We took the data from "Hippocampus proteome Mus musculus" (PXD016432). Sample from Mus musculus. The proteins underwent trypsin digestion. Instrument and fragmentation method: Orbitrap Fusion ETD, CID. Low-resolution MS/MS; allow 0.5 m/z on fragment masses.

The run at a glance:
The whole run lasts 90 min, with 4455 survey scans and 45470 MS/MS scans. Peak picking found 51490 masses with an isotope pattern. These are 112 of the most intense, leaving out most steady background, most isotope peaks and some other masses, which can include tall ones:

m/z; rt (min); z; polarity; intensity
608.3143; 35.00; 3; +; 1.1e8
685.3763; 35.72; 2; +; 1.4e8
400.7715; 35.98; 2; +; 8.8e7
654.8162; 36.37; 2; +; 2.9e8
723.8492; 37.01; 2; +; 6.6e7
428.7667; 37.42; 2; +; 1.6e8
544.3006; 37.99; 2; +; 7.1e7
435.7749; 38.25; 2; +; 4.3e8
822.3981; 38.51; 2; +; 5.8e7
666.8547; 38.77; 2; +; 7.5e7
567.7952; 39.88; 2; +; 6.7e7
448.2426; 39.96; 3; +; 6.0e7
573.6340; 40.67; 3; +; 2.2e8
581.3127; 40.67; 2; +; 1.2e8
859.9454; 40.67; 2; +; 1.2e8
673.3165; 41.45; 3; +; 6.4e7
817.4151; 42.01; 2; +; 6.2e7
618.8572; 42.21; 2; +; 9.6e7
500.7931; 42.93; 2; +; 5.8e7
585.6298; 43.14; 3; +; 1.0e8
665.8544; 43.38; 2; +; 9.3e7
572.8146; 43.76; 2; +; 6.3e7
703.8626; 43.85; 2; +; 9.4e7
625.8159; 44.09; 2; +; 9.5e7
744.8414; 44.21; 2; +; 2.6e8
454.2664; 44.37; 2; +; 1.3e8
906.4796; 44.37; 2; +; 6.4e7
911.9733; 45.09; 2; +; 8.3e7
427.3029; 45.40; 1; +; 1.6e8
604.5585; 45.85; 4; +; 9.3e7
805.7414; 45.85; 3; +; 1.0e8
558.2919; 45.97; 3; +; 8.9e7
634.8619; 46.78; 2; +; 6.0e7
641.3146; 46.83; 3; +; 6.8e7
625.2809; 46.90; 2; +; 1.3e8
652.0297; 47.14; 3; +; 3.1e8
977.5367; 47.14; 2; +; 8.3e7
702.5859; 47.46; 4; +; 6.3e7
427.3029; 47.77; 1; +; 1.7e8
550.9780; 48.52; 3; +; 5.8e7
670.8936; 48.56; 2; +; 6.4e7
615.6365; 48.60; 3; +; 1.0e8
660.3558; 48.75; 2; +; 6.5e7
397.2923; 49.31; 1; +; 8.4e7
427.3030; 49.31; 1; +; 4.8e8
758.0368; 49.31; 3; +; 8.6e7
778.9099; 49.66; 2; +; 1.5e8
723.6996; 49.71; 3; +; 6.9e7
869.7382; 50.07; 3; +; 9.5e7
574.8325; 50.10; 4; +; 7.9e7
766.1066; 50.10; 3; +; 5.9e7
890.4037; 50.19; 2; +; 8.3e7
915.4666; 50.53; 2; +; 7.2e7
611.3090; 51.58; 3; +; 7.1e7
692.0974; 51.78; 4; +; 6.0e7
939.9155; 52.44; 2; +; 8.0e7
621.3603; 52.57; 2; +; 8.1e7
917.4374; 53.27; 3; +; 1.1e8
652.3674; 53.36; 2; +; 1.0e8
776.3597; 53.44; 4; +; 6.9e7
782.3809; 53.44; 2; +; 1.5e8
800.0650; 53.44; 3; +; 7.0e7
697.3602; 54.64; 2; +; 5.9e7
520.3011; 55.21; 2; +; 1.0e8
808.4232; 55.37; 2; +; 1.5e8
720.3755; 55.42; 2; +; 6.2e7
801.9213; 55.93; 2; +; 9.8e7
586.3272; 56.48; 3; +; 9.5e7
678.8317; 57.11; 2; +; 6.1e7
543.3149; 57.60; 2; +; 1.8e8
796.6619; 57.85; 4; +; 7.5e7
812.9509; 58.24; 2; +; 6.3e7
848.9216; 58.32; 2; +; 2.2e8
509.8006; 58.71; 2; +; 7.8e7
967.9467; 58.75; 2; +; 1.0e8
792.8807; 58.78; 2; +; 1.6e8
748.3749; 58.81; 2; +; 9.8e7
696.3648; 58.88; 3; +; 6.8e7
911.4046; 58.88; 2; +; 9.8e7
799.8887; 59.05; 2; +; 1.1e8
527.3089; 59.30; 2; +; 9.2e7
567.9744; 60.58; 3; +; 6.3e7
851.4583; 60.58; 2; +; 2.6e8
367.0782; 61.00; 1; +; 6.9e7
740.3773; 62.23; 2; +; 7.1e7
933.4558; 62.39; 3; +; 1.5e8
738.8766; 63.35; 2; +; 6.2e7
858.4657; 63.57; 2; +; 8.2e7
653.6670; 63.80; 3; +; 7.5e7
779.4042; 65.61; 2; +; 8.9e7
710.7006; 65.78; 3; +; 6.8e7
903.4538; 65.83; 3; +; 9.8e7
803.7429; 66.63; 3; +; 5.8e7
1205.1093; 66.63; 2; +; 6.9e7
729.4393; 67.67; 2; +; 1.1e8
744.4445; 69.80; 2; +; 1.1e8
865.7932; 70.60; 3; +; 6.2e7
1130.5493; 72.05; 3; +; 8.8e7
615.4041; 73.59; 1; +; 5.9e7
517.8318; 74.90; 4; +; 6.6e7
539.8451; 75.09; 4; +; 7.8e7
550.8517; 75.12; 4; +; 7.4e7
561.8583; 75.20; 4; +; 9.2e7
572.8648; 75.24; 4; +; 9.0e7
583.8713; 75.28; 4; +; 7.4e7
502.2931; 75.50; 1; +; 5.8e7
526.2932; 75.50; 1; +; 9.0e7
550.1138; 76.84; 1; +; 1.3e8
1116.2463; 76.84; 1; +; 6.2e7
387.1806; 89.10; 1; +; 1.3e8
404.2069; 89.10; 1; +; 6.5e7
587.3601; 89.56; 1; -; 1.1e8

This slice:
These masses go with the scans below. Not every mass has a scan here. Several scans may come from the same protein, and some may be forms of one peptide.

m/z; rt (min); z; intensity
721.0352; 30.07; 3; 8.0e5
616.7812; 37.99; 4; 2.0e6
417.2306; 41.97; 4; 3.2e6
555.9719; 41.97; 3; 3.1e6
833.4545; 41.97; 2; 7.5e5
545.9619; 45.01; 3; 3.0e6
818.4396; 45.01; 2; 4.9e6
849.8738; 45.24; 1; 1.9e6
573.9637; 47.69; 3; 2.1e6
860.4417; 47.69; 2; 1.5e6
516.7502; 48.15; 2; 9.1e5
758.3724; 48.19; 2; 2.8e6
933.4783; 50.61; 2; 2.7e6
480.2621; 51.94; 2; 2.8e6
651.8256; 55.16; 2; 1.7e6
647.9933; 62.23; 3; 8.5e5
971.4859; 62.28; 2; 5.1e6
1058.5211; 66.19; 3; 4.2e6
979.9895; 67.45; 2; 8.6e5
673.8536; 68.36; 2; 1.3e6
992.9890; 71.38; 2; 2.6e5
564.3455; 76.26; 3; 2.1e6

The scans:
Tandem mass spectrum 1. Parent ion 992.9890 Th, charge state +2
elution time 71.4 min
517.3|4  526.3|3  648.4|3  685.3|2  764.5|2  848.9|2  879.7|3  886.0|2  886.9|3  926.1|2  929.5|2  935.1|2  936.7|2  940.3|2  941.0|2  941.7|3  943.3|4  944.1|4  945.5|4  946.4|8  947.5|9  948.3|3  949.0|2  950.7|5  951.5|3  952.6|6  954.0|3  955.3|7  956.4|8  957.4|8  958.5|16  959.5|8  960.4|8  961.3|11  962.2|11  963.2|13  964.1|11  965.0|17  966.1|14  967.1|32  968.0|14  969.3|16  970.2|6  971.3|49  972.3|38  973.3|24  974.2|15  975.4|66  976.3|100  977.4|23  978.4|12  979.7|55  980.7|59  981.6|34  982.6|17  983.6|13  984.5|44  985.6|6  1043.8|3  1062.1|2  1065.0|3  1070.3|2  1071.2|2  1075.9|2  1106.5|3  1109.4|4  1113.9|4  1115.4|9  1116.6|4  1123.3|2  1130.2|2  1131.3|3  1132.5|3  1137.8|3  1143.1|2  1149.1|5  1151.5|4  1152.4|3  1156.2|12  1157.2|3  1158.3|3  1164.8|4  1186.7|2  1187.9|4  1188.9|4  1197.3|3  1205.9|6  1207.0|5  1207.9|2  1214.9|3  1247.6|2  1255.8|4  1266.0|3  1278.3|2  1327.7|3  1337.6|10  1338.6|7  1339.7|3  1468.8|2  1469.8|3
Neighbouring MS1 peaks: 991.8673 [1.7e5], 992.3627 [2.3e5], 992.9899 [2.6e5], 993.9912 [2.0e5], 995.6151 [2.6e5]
Fragment annotation: none made
Candidate peptides: no peptide assigned

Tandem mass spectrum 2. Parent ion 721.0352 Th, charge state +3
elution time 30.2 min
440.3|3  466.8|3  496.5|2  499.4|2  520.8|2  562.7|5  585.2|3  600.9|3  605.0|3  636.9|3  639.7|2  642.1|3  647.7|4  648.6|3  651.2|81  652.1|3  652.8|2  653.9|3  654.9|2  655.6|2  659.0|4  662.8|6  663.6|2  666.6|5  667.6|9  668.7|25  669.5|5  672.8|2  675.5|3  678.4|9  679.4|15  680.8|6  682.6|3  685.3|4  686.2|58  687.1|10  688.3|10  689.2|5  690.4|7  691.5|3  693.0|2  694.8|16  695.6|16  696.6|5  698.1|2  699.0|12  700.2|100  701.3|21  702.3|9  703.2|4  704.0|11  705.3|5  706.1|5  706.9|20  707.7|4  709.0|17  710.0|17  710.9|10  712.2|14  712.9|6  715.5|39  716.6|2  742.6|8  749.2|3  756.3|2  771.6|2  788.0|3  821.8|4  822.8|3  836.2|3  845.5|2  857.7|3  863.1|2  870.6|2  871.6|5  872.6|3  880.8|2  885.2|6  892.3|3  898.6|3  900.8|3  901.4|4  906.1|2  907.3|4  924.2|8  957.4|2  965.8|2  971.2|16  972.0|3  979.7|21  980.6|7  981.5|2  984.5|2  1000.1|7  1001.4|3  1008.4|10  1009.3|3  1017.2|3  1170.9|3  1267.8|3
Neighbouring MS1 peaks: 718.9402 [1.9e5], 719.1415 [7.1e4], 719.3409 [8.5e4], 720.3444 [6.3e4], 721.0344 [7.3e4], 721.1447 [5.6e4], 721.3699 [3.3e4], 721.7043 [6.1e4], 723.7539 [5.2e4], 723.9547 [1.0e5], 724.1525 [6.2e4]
Fragment annotation:
- 742.6: y14^2
- 924.2: y17^2 +PHE
- 668.7: y18^3 +R
- 678.4: b5
- 699.0: b12^2
- 979.7: b17^2
- 1008.4: b18^2 +G
- 715.5: p-18^3
Candidate peptides: {"[+43.0058]-DRPHEGTRPVHAVFVSEGK": "medium, 75%", "something else": "very low, 25%"}
Protein: Coronin-1A (Coro1a, O89053), if the peptide is right

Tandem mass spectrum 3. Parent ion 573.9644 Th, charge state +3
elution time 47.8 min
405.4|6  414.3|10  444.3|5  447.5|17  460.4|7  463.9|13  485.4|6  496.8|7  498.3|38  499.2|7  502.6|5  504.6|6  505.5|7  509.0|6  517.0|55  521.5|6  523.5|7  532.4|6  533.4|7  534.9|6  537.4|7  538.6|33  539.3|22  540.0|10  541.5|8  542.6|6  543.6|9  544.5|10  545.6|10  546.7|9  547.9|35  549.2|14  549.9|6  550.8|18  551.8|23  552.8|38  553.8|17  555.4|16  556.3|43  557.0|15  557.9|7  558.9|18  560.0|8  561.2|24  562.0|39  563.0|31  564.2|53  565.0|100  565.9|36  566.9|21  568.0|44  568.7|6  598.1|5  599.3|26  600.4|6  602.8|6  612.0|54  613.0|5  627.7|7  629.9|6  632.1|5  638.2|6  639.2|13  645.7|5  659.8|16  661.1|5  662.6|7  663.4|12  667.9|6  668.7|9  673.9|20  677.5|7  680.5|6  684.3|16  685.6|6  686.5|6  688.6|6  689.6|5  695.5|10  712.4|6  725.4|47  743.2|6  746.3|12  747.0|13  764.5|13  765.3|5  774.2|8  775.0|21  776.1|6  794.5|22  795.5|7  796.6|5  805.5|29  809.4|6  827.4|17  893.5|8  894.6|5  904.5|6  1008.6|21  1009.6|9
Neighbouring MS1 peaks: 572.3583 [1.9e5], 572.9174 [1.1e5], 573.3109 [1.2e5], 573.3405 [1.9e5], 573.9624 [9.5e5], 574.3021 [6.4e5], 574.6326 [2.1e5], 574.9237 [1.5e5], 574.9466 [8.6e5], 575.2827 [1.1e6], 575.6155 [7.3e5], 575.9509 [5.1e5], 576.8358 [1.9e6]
Fragment annotation:
- 827.4: y7
- 414.3: y7^2
- 463.9: y8^2 +V
- 794.5: b9
- 893.5: b10 +V
- 447.5: b10^2
- 1008.6: b11 +D
- 795.5: b9 iso1
- 894.6: b10 iso1
- 1009.6: b11 iso1
Candidate peptides: {"SGSPAPAEPVDPNRGLR": "fairly high, 85%", "something else": "very low, 15%"}
Protein: BAI1-associated protein 3 (Baiap3, Q80TT2)

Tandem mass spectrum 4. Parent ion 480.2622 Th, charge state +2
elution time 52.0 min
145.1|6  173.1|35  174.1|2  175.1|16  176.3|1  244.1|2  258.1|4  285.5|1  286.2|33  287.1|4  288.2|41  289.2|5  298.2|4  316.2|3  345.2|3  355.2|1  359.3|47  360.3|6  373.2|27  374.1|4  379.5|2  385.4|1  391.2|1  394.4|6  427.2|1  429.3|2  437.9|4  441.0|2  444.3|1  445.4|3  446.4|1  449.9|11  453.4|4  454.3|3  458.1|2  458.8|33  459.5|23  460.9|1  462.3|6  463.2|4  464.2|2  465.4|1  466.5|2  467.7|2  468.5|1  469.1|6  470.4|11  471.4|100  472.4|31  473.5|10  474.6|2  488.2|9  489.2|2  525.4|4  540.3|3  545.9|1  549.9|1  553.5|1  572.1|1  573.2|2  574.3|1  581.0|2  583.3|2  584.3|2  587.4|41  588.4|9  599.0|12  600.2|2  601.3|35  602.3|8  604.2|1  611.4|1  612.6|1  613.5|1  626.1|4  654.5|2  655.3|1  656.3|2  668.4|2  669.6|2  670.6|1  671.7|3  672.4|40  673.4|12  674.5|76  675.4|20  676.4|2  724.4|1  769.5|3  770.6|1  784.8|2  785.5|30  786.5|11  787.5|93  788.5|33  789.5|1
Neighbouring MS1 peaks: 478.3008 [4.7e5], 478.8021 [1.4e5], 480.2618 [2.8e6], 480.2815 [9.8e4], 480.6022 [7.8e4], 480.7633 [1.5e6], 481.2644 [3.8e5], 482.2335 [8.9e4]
Fragment annotation:
- 175.1: y1 +R
- 288.2: y2 +L
- 359.3: y3 +A
- 673.4: y5 +WQ
- 786.5: y6 +L
- 287.1: b2 +[+42.0106]-ML
- 601.3: b4 +WQ
- 672.4: b5 +A
- 785.5: b6 +L
- 769.5: y6-17
- 584.3: b4-17
- 471.4: p-18^2
- 360.3: y3 iso1
- 602.3: b4 iso1
- 770.6: y6-17 iso1
Candidate peptides: {"[+42.0106]-MLWQALR": "high, 99%"}
Protein: Cationic amino acid transporter 3 (Slc7a3, P70423)

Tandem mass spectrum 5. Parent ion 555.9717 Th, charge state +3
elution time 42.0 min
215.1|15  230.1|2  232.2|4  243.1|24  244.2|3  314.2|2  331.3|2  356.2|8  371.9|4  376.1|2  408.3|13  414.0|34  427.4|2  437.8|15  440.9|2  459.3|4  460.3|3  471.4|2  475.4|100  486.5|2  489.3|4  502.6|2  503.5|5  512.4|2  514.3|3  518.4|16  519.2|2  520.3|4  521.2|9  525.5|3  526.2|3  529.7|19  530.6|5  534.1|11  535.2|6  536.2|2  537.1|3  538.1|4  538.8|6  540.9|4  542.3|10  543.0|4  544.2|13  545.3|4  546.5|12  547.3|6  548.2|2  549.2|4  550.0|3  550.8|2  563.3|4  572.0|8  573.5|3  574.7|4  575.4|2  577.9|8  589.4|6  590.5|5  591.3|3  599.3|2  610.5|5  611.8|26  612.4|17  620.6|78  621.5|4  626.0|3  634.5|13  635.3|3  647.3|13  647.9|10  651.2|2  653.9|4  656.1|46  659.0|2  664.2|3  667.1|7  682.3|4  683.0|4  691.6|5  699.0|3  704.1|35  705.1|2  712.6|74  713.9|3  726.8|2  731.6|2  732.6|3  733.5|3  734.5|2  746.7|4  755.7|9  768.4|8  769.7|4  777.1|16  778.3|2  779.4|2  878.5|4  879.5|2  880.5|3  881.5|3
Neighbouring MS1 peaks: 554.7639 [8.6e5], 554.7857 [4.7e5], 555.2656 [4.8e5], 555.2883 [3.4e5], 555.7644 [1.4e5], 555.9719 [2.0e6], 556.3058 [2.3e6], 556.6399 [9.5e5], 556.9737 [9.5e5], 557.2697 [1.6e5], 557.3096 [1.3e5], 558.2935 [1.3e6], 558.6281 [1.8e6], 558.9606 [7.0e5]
Fragment annotation:
- 232.2: y2 +GR
- 489.3: y4 +PC[+57.0215]
- 620.6: y10^2
- 414.0: y10^3
- 656.1: y11^2 +A
- 437.8: y11^3
- 712.6: y12^2 +I
- 475.4: y12^3
- 777.1: y13^2 +E
- 518.4: y13^3
- 243.1: b2 +LE
- 356.2: b3 +I
- 215.1: a2 or y2-17
Candidate peptides: {"LEIAPPFRPRPC[+57.0215]GR": "high, 99%"}
Protein: Protein kinase C gamma type (Prkcg, P63318)

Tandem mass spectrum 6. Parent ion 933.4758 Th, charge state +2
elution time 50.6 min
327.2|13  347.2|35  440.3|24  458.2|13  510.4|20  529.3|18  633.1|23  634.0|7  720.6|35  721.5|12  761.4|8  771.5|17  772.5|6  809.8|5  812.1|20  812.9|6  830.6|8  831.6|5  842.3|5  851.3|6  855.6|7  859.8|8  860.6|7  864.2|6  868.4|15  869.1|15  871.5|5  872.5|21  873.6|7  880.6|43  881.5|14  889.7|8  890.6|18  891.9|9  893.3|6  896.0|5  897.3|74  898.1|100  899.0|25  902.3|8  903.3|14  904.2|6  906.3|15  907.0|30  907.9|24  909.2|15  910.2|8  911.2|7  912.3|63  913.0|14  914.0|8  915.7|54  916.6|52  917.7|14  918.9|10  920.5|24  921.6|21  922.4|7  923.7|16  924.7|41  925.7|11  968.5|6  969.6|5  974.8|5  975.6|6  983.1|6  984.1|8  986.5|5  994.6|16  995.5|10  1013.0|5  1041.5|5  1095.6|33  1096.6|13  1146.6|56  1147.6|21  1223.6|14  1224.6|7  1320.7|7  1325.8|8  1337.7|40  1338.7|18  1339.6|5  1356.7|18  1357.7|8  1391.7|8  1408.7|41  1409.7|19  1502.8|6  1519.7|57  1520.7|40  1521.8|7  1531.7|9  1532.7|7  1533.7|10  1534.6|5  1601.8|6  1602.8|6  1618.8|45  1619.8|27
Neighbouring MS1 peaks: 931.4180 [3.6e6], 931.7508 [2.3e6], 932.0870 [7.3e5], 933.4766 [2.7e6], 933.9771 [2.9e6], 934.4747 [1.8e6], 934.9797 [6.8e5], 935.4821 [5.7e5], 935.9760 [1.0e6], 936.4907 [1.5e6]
Fragment annotation:
- 347.2: y3 +VTK
- 510.4: y4 +Y
- 720.6: y6 +PL
- 880.6: y7 +C[+57.0215]
- 994.6: y8 +N
- 1095.6: y9 +T
- 1223.6: y10 +Q
- 1337.7: y11 +N
- 1408.7: y12 +A
- 761.4: y13^2 +I
- 812.1: y14^2 +T
- 458.2: b4
- 529.3: b5 +A
- 771.5: b7 +NQ
- 872.5: b8 +T
- 986.5: b9 +N
- 1146.6: b10 +C[+57.0215]
- 1356.7: b12 +PL
- 1519.7: b13 +Y
- 1618.8: b14 +V
- 1320.7: y11-17
- 1391.7: y12-17
- 327.2: b3-18
- 440.3: b4-18
- 855.6: b8-17
- 968.5: b9-18
- 1502.8: b13-17
- 1601.8: b14-17
- 924.7: p-18^2
- 721.5: y6 iso1
- 772.5: b7 iso1
- 873.6: b8 iso1
- 881.5: y7 iso1
- 995.5: y8 iso1
- 1096.6: y9 iso1
- 1147.6: b10 iso1
- 1224.6: y10 iso1
- 1357.7: b12 iso1
- 1409.7: y12 iso1
- 1520.7: b13 iso1
- 1602.8: b14-17 iso1
- 1619.8: b14 iso1
Candidate peptides: {"[+43.0058]-SITIANQTNC[+57.0215]PLYVTK": "fairly high, 85%", "something else": "very low, 15%"}
Protein: Dihydropyrimidinase-related protein 2 (Dpysl2, O08553)

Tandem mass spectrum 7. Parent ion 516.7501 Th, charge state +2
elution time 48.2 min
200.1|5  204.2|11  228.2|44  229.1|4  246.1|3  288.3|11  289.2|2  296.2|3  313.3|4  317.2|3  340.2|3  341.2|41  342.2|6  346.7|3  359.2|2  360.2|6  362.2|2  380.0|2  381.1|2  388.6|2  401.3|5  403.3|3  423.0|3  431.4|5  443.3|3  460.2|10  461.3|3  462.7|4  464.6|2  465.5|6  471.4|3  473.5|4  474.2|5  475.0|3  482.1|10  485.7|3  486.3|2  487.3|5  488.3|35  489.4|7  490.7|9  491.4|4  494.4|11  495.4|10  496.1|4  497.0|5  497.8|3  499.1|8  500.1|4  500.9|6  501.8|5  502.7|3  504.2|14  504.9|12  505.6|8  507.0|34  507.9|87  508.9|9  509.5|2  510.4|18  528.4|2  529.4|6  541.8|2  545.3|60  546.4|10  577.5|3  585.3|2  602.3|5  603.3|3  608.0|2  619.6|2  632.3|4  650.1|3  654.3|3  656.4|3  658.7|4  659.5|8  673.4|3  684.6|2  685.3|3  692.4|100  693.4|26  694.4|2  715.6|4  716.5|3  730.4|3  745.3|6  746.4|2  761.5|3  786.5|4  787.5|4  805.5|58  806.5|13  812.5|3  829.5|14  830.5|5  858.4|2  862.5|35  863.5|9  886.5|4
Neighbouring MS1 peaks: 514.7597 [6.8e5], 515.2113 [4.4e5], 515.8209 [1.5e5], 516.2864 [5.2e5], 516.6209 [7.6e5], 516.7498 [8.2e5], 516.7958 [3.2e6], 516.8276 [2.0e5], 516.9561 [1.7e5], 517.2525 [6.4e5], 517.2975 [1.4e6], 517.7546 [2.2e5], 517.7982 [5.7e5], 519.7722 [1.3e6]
Fragment annotation: none made
Candidate peptides: no confident match

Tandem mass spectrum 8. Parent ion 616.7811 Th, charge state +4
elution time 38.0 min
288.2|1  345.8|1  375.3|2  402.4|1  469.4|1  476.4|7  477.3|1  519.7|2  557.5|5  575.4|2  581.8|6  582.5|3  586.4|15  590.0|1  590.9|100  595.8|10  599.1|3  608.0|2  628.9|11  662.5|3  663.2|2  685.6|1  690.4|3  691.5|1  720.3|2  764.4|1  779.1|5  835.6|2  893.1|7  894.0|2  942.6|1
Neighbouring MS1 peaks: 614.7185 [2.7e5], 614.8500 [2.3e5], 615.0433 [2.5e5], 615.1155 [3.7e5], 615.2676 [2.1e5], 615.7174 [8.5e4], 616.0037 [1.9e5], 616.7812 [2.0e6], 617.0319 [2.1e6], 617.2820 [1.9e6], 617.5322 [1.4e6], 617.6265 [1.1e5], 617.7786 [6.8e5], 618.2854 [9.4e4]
Fragment annotation:
- 476.4: y4
- 690.4: y6 +DV
- 557.5: y5-18
- 477.3: y4 iso1
- 691.5: y6 iso1
Candidate peptides: {"[+57.0215]-NSC[+57.0215]IVC[+57.0215]NMGHSNTEIDVTSLR": "very low, 25%", "NSC[+57.0215]IVC[+57.0215]NM[+57.0215]GHSNTEIDVTSLR": "very low, 10%", "NSC[+57.0215]IVC[+57.0215]NMGH[+57.0215]SNTEIDVTSLR": "very low, 5%", "something else": "low, 60%"}
The peaks do not settle the modification site.
Protein: S-adenosylhomocysteine hydrolase-like protein 1 (Ahcyl1, Q80SW1), if the peptide is right

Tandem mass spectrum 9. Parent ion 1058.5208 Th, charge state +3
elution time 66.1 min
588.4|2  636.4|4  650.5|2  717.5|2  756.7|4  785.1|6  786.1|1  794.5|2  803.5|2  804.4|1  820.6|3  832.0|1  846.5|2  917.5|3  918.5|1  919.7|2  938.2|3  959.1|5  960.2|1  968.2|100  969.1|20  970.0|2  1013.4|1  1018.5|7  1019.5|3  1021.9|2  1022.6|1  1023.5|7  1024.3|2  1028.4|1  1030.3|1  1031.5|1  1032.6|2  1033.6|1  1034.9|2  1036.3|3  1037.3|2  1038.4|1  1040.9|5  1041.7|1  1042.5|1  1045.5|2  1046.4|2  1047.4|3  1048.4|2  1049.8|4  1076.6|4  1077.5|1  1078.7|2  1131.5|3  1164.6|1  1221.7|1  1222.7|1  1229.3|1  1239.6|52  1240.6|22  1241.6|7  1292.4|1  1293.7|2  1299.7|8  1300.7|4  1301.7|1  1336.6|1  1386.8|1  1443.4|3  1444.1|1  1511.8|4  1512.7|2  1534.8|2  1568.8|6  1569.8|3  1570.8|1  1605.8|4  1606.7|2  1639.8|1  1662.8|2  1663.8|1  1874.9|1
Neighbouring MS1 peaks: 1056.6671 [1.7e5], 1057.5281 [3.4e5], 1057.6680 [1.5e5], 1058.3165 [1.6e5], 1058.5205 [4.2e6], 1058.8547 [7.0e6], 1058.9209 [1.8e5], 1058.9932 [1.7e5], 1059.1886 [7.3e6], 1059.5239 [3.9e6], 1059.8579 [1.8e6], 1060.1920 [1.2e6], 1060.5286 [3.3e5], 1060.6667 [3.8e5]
Fragment annotation:
- 917.5: y8
- 1018.5: y9 +T
- 1131.5: y10 +L
- 1299.7: y12 +PA
- 650.5: y12^2
- 1511.8: y14 +PD
- 756.7: y14^2
- 1568.8: y15 +G
- 785.1: y15^2
- 1639.8: y16 +A
- 820.6: y16^2
- 919.7: y18^2 +PT
- 968.2: y19^2 +P
- 1049.8: y20^2 +Y
- 1076.6: b9
- 1239.6: b10 +Y
- 1605.8: b14
- 1662.8: b15 +G
- 1874.9: b17 +PD
- 938.2: b17^2
- 1443.4: b26^2
- 959.1: y19-18^2
- 918.5: y8 iso1
- 1019.5: y9 iso1
- 1077.5: b9 iso1
- 1240.6: b10 iso1
- 1300.7: y12 iso1
- 1512.7: y14 iso1
- 1569.8: y15 iso1
- 1606.7: b14 iso1
- 1663.8: b15 iso1
Candidate peptides: {"KSDLFQEDLYPPTAGPDPALTAEEWLGGR": "high, 99%"}
Protein: Coronin-1A (Coro1a, O89053)

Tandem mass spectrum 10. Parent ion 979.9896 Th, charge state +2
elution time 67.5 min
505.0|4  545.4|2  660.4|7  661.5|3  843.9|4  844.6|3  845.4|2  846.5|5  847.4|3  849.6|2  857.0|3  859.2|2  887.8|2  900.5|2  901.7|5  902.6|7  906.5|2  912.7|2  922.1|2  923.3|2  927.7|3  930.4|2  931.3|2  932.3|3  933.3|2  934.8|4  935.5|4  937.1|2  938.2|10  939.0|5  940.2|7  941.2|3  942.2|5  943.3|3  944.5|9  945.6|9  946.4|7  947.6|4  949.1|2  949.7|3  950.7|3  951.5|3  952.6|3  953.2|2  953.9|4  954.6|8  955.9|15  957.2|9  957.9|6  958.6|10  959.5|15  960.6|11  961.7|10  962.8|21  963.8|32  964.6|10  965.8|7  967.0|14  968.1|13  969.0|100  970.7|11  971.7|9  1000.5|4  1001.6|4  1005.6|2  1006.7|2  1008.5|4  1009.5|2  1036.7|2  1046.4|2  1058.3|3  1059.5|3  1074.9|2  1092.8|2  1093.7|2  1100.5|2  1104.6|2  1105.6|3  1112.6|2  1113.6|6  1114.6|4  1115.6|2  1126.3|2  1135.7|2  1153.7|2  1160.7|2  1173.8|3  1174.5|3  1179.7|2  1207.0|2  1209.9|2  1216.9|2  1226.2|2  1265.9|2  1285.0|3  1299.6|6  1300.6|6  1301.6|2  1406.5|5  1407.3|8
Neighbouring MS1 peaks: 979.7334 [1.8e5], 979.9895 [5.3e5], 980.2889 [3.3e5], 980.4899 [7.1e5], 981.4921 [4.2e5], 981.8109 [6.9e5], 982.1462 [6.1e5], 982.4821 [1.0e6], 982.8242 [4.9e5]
Fragment annotation:
- 545.4: y5
- 660.4: y6 +D
- 846.5: y7 +W
- 959.5: y8 +I
- 1000.5: b10
- 1113.6: b11 +I
- 1299.6: b12 +W
- 1153.7: y10-18
- 661.5: y6 iso1
- 847.4: y7 iso1
- 960.6: y8 iso1
- 1114.6: b11 iso1
- 1300.6: b12 iso1
Candidate peptides: {"[+43.0058]-ISVGSDADLVIWDPDSVK": "very low, 35%", "something else": "medium, 65%"}
Protein: Dihydropyrimidinase-related protein 2 (Dpysl2, O08553), if the peptide is right

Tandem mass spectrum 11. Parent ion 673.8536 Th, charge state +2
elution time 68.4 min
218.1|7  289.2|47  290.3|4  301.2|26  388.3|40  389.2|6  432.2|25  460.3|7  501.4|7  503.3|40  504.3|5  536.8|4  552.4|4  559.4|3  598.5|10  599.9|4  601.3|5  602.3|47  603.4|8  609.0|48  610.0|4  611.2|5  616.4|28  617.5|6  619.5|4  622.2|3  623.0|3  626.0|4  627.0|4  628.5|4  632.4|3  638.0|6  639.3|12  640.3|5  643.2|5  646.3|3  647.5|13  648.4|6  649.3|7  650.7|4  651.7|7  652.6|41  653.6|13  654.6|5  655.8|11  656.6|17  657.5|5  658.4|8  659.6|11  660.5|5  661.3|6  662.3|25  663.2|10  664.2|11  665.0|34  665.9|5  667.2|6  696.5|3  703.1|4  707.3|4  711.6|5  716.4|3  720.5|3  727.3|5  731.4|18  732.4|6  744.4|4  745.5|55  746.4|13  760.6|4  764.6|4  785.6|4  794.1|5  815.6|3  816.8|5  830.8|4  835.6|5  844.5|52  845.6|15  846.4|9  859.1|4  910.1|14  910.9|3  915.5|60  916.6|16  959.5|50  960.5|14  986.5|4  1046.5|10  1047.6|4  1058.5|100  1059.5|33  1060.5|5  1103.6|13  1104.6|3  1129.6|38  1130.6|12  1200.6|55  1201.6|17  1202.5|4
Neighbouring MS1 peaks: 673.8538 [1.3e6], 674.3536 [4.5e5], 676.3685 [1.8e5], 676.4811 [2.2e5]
Fragment annotation:
- 218.1: y2 +AK
- 289.2: y3 +A
- 388.3: y4 +V
- 501.4: y5 +L
- 616.4: y6 +D
- 745.5: y7 +E
- 844.5: y8 +V
- 915.5: y9 +A
- 1046.5: y10 +M
- 1103.6: y11 +G
- 609.0: y12^2 +L
- 301.2: b3 +[+43.0058]-SLG
- 432.2: b4 +M
- 503.3: b5 +A
- 602.3: b6 +V
- 731.4: b7 +E
- 846.4: b8 +D
- 959.5: b9 +L
- 1058.5: b10 +V
- 1129.6: b11 +A
- 1200.6: b12 +A
- 727.3: y7-18
- 665.0: p-18^2
- 389.2: y4 iso1
- 504.3: b5 iso1
- 603.4: b6 iso1
- 617.5: y6 iso1
- 732.4: b7 iso1
- 746.4: y7 iso1
- 845.6: y8 iso1
- 916.6: y9 iso1
- 960.5: b9 iso1
- 1047.6: y10 iso1
- 1059.5: b10 iso1
- 1104.6: y11 iso1
- 1130.6: b11 iso1
- 1201.6: b12 iso1
Candidate peptides: {"[+43.0058]-SLGMAVEDLVAAK": "fairly high, 90%"}
Protein: Ketimine reductase mu-crystallin (Crym, O54983)

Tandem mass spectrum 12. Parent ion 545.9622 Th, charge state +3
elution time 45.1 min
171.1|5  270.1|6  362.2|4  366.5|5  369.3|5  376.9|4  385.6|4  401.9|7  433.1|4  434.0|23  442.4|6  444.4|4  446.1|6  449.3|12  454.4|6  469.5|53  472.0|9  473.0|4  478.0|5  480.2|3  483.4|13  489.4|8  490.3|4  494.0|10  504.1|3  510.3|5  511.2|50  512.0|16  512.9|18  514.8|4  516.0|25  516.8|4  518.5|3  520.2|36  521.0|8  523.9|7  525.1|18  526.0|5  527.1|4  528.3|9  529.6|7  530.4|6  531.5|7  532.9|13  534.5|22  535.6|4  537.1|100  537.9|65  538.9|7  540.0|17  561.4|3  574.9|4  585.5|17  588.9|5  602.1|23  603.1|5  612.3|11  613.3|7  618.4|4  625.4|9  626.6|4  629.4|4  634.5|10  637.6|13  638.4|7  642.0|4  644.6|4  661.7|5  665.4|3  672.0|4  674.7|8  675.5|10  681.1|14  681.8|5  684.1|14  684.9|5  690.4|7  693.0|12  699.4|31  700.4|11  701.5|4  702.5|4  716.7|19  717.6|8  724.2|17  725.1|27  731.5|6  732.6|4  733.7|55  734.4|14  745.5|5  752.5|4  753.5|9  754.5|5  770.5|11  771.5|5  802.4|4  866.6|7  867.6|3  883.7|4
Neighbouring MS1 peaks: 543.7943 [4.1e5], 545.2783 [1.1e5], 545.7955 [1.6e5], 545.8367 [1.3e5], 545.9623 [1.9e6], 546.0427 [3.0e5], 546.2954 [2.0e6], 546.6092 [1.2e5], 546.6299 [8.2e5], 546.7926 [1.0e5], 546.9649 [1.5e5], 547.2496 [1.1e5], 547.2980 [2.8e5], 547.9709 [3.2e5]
Fragment annotation:
- 362.2: y3 +QSK
- 449.3: y4 +S
- 612.3: y5 +Y
- 699.4: y6 +S
- 770.5: y7 +A
- 634.5: y12^2
- 684.1: y13^2 +V
- 733.7: y14^2 +V
- 171.1: b2 +AV
- 270.1: b3 +V
- 369.3: b4 +V
- 483.4: b5 +N
- 625.4: b7 +AA
- 753.5: b8 +Q
- 866.6: b9 +L
- 469.5: b10^2 +A
- 512.9: b11^2 +S
- 585.5: b12-18^2
- 693.0: b14-18^2
- 540.0: p-18^3
- 700.4: y6 iso1
- 754.5: b8 iso1
- 771.5: y7 iso1
- 867.6: b9 iso1
Candidate peptides: {"AVVVNAAQLASYSQSK": "high, 99%"}
Protein: Mitochondrial 2-oxoglutarate/malate carrier protein (Slc25a11, Q9CR62)

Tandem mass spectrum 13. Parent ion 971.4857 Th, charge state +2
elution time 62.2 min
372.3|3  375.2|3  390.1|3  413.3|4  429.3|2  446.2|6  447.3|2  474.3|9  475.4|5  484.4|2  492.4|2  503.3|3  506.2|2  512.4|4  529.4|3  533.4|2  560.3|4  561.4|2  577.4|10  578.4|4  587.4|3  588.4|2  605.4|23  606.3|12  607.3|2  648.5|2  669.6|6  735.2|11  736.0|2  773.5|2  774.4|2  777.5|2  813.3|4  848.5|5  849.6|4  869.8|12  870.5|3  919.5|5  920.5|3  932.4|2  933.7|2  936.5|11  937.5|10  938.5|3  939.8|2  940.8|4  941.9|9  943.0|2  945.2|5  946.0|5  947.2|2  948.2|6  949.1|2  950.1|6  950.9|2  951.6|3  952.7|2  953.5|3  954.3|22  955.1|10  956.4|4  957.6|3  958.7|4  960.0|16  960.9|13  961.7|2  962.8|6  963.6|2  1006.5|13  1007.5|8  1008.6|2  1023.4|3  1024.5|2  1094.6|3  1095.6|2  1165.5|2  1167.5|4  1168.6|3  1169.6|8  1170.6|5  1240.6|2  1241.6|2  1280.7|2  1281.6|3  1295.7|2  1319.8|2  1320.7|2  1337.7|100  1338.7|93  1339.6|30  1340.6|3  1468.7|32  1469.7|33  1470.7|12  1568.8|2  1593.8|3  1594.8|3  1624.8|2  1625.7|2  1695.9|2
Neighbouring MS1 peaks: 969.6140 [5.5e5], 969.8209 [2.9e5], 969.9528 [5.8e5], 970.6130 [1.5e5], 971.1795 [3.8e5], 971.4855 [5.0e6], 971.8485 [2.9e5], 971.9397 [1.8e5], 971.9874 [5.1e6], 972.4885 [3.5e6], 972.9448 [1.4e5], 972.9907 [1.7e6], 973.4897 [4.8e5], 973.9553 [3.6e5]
Fragment annotation:
- 533.4: y5
- 648.5: y6 +D
- 777.5: y7 +E
- 848.5: y8 +A
- 919.5: y9 +A
- 1006.5: y10 +S
- 1169.6: y11 +Y
- 1240.6: y12 +A
- 1337.7: y13 +P
- 669.6: y13^2
- 1468.7: y14 +M
- 735.2: y14^2
- 1624.8: y16 +GV
- 869.8: y17^2 +L
- 375.2: b4
- 474.3: b5 +V
- 605.4: b6 +M
- 773.5: b8 +PA
- 936.5: b9 +Y
- 1023.4: b10 +S
- 1094.6: b11 +A
- 1165.5: b12 +A
- 1593.8: b16
- 587.4: b6-18
- 446.2: a5
- 577.4: a6
- 606.3: b6 iso1
- 920.5: y9 iso1
- 1007.5: y10 iso1
- 1024.5: b10 iso1
- 1095.6: b11 iso1
- 1170.6: y11 iso1
- 1338.7: y13 iso1
- 1469.7: y14 iso1
- 1594.8: b16 iso1
- 1625.7: y16 iso1
Candidate peptides: {"GFLGVMPAYSAAEDALTTK": "high, 99%"}
Protein: Ketimine reductase mu-crystallin (Crym, O54983)

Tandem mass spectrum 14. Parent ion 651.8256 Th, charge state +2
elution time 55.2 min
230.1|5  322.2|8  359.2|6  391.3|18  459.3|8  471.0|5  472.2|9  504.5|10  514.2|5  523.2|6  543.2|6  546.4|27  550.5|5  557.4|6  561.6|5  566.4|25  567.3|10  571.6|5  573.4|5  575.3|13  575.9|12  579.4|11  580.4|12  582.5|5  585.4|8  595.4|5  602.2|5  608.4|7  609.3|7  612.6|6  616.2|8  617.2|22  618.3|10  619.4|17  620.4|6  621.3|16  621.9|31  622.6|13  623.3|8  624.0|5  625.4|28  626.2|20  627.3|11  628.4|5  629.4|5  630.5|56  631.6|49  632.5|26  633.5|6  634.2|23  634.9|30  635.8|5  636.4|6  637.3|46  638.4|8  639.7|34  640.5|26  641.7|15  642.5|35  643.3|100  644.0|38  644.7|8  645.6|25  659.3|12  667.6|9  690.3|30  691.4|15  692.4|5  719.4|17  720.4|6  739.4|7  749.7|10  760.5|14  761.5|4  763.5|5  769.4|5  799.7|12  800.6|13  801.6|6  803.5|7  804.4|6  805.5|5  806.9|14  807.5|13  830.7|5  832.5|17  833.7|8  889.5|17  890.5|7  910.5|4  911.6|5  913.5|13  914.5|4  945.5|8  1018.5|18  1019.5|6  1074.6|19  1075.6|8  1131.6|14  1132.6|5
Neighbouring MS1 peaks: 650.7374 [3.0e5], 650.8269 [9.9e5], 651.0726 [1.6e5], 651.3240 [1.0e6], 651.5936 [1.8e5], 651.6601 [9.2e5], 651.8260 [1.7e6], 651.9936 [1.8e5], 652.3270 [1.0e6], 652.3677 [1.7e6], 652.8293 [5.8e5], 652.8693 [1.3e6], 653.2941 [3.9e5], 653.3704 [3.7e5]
Fragment annotation:
- 322.2: y2 +FR
- 459.3: y3 +H
- 546.4: y4 +S
- 659.3: y5 +L
- 760.5: y6 +T
- 889.5: y7 +E
- 1018.5: y8 +E
- 1131.6: y9 +I
- 566.4: y9^2
- 543.2: b4
- 739.4: b6-18
- 643.3: p-18^2
- 761.5: y6 iso1
- 890.5: y7 iso1
- 1019.5: y8 iso1
- 1132.6: y9 iso1
Candidate peptides: {"[+43.0058]-QIEETLSHFR": "fairly high, 90%"}
Protein: Hexokinase-1 (Hk1, P17710)

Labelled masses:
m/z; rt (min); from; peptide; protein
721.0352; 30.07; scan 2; [+43.0058]-DRPHEGTRPVHAVFVSEGK (uncertain); Coro1a, if the peptide is right
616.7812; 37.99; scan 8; [+57.0215]-NSC[+57.0215]IVC[+57.0215]NMGHSNTEIDVTSLR (only a guess); Ahcyl1, if the peptide is right
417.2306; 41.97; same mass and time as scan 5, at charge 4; LEIAPPFRPRPC[+57.0215]GR; Prkcg
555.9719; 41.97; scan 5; LEIAPPFRPRPC[+57.0215]GR; Prkcg
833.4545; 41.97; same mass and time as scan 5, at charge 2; LEIAPPFRPRPC[+57.0215]GR; Prkcg
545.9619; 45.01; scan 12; AVVVNAAQLASYSQSK; Slc25a11
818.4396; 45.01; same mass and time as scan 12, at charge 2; AVVVNAAQLASYSQSK; Slc25a11
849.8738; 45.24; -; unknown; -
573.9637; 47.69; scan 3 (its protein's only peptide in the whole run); SGSPAPAEPVDPNRGLR; Baiap3 (rests on one peptide)
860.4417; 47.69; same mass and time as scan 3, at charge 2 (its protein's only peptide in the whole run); SGSPAPAEPVDPNRGLR; Baiap3 (rests on one peptide)
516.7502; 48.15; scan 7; unknown; -
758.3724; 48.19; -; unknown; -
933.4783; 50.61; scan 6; [+43.0058]-SITIANQTNC[+57.0215]PLYVTK; Dpysl2
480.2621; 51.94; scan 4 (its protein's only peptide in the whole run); [+42.0106]-MLWQALR; Slc7a3 (rests on one peptide)
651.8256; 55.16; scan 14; [+43.0058]-QIEETLSHFR; Hk1
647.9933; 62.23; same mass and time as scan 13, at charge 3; GFLGVMPAYSAAEDALTTK; Crym
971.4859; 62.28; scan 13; GFLGVMPAYSAAEDALTTK; Crym
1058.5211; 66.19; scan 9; KSDLFQEDLYPPTAGPDPALTAEEWLGGR; Coro1a
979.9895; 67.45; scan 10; [+43.0058]-ISVGSDADLVIWDPDSVK (only a guess); Dpysl2, if the peptide is right
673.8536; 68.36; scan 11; [+43.0058]-SLGMAVEDLVAAK; Crym
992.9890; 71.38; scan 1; unknown; -
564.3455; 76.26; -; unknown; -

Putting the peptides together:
- Scans 11 and 13: 2 peptides of Ketimine reductase mu-crystallin (Crym, O54983). These scans cover residues 57-75 and 291-303 of its 313 residues.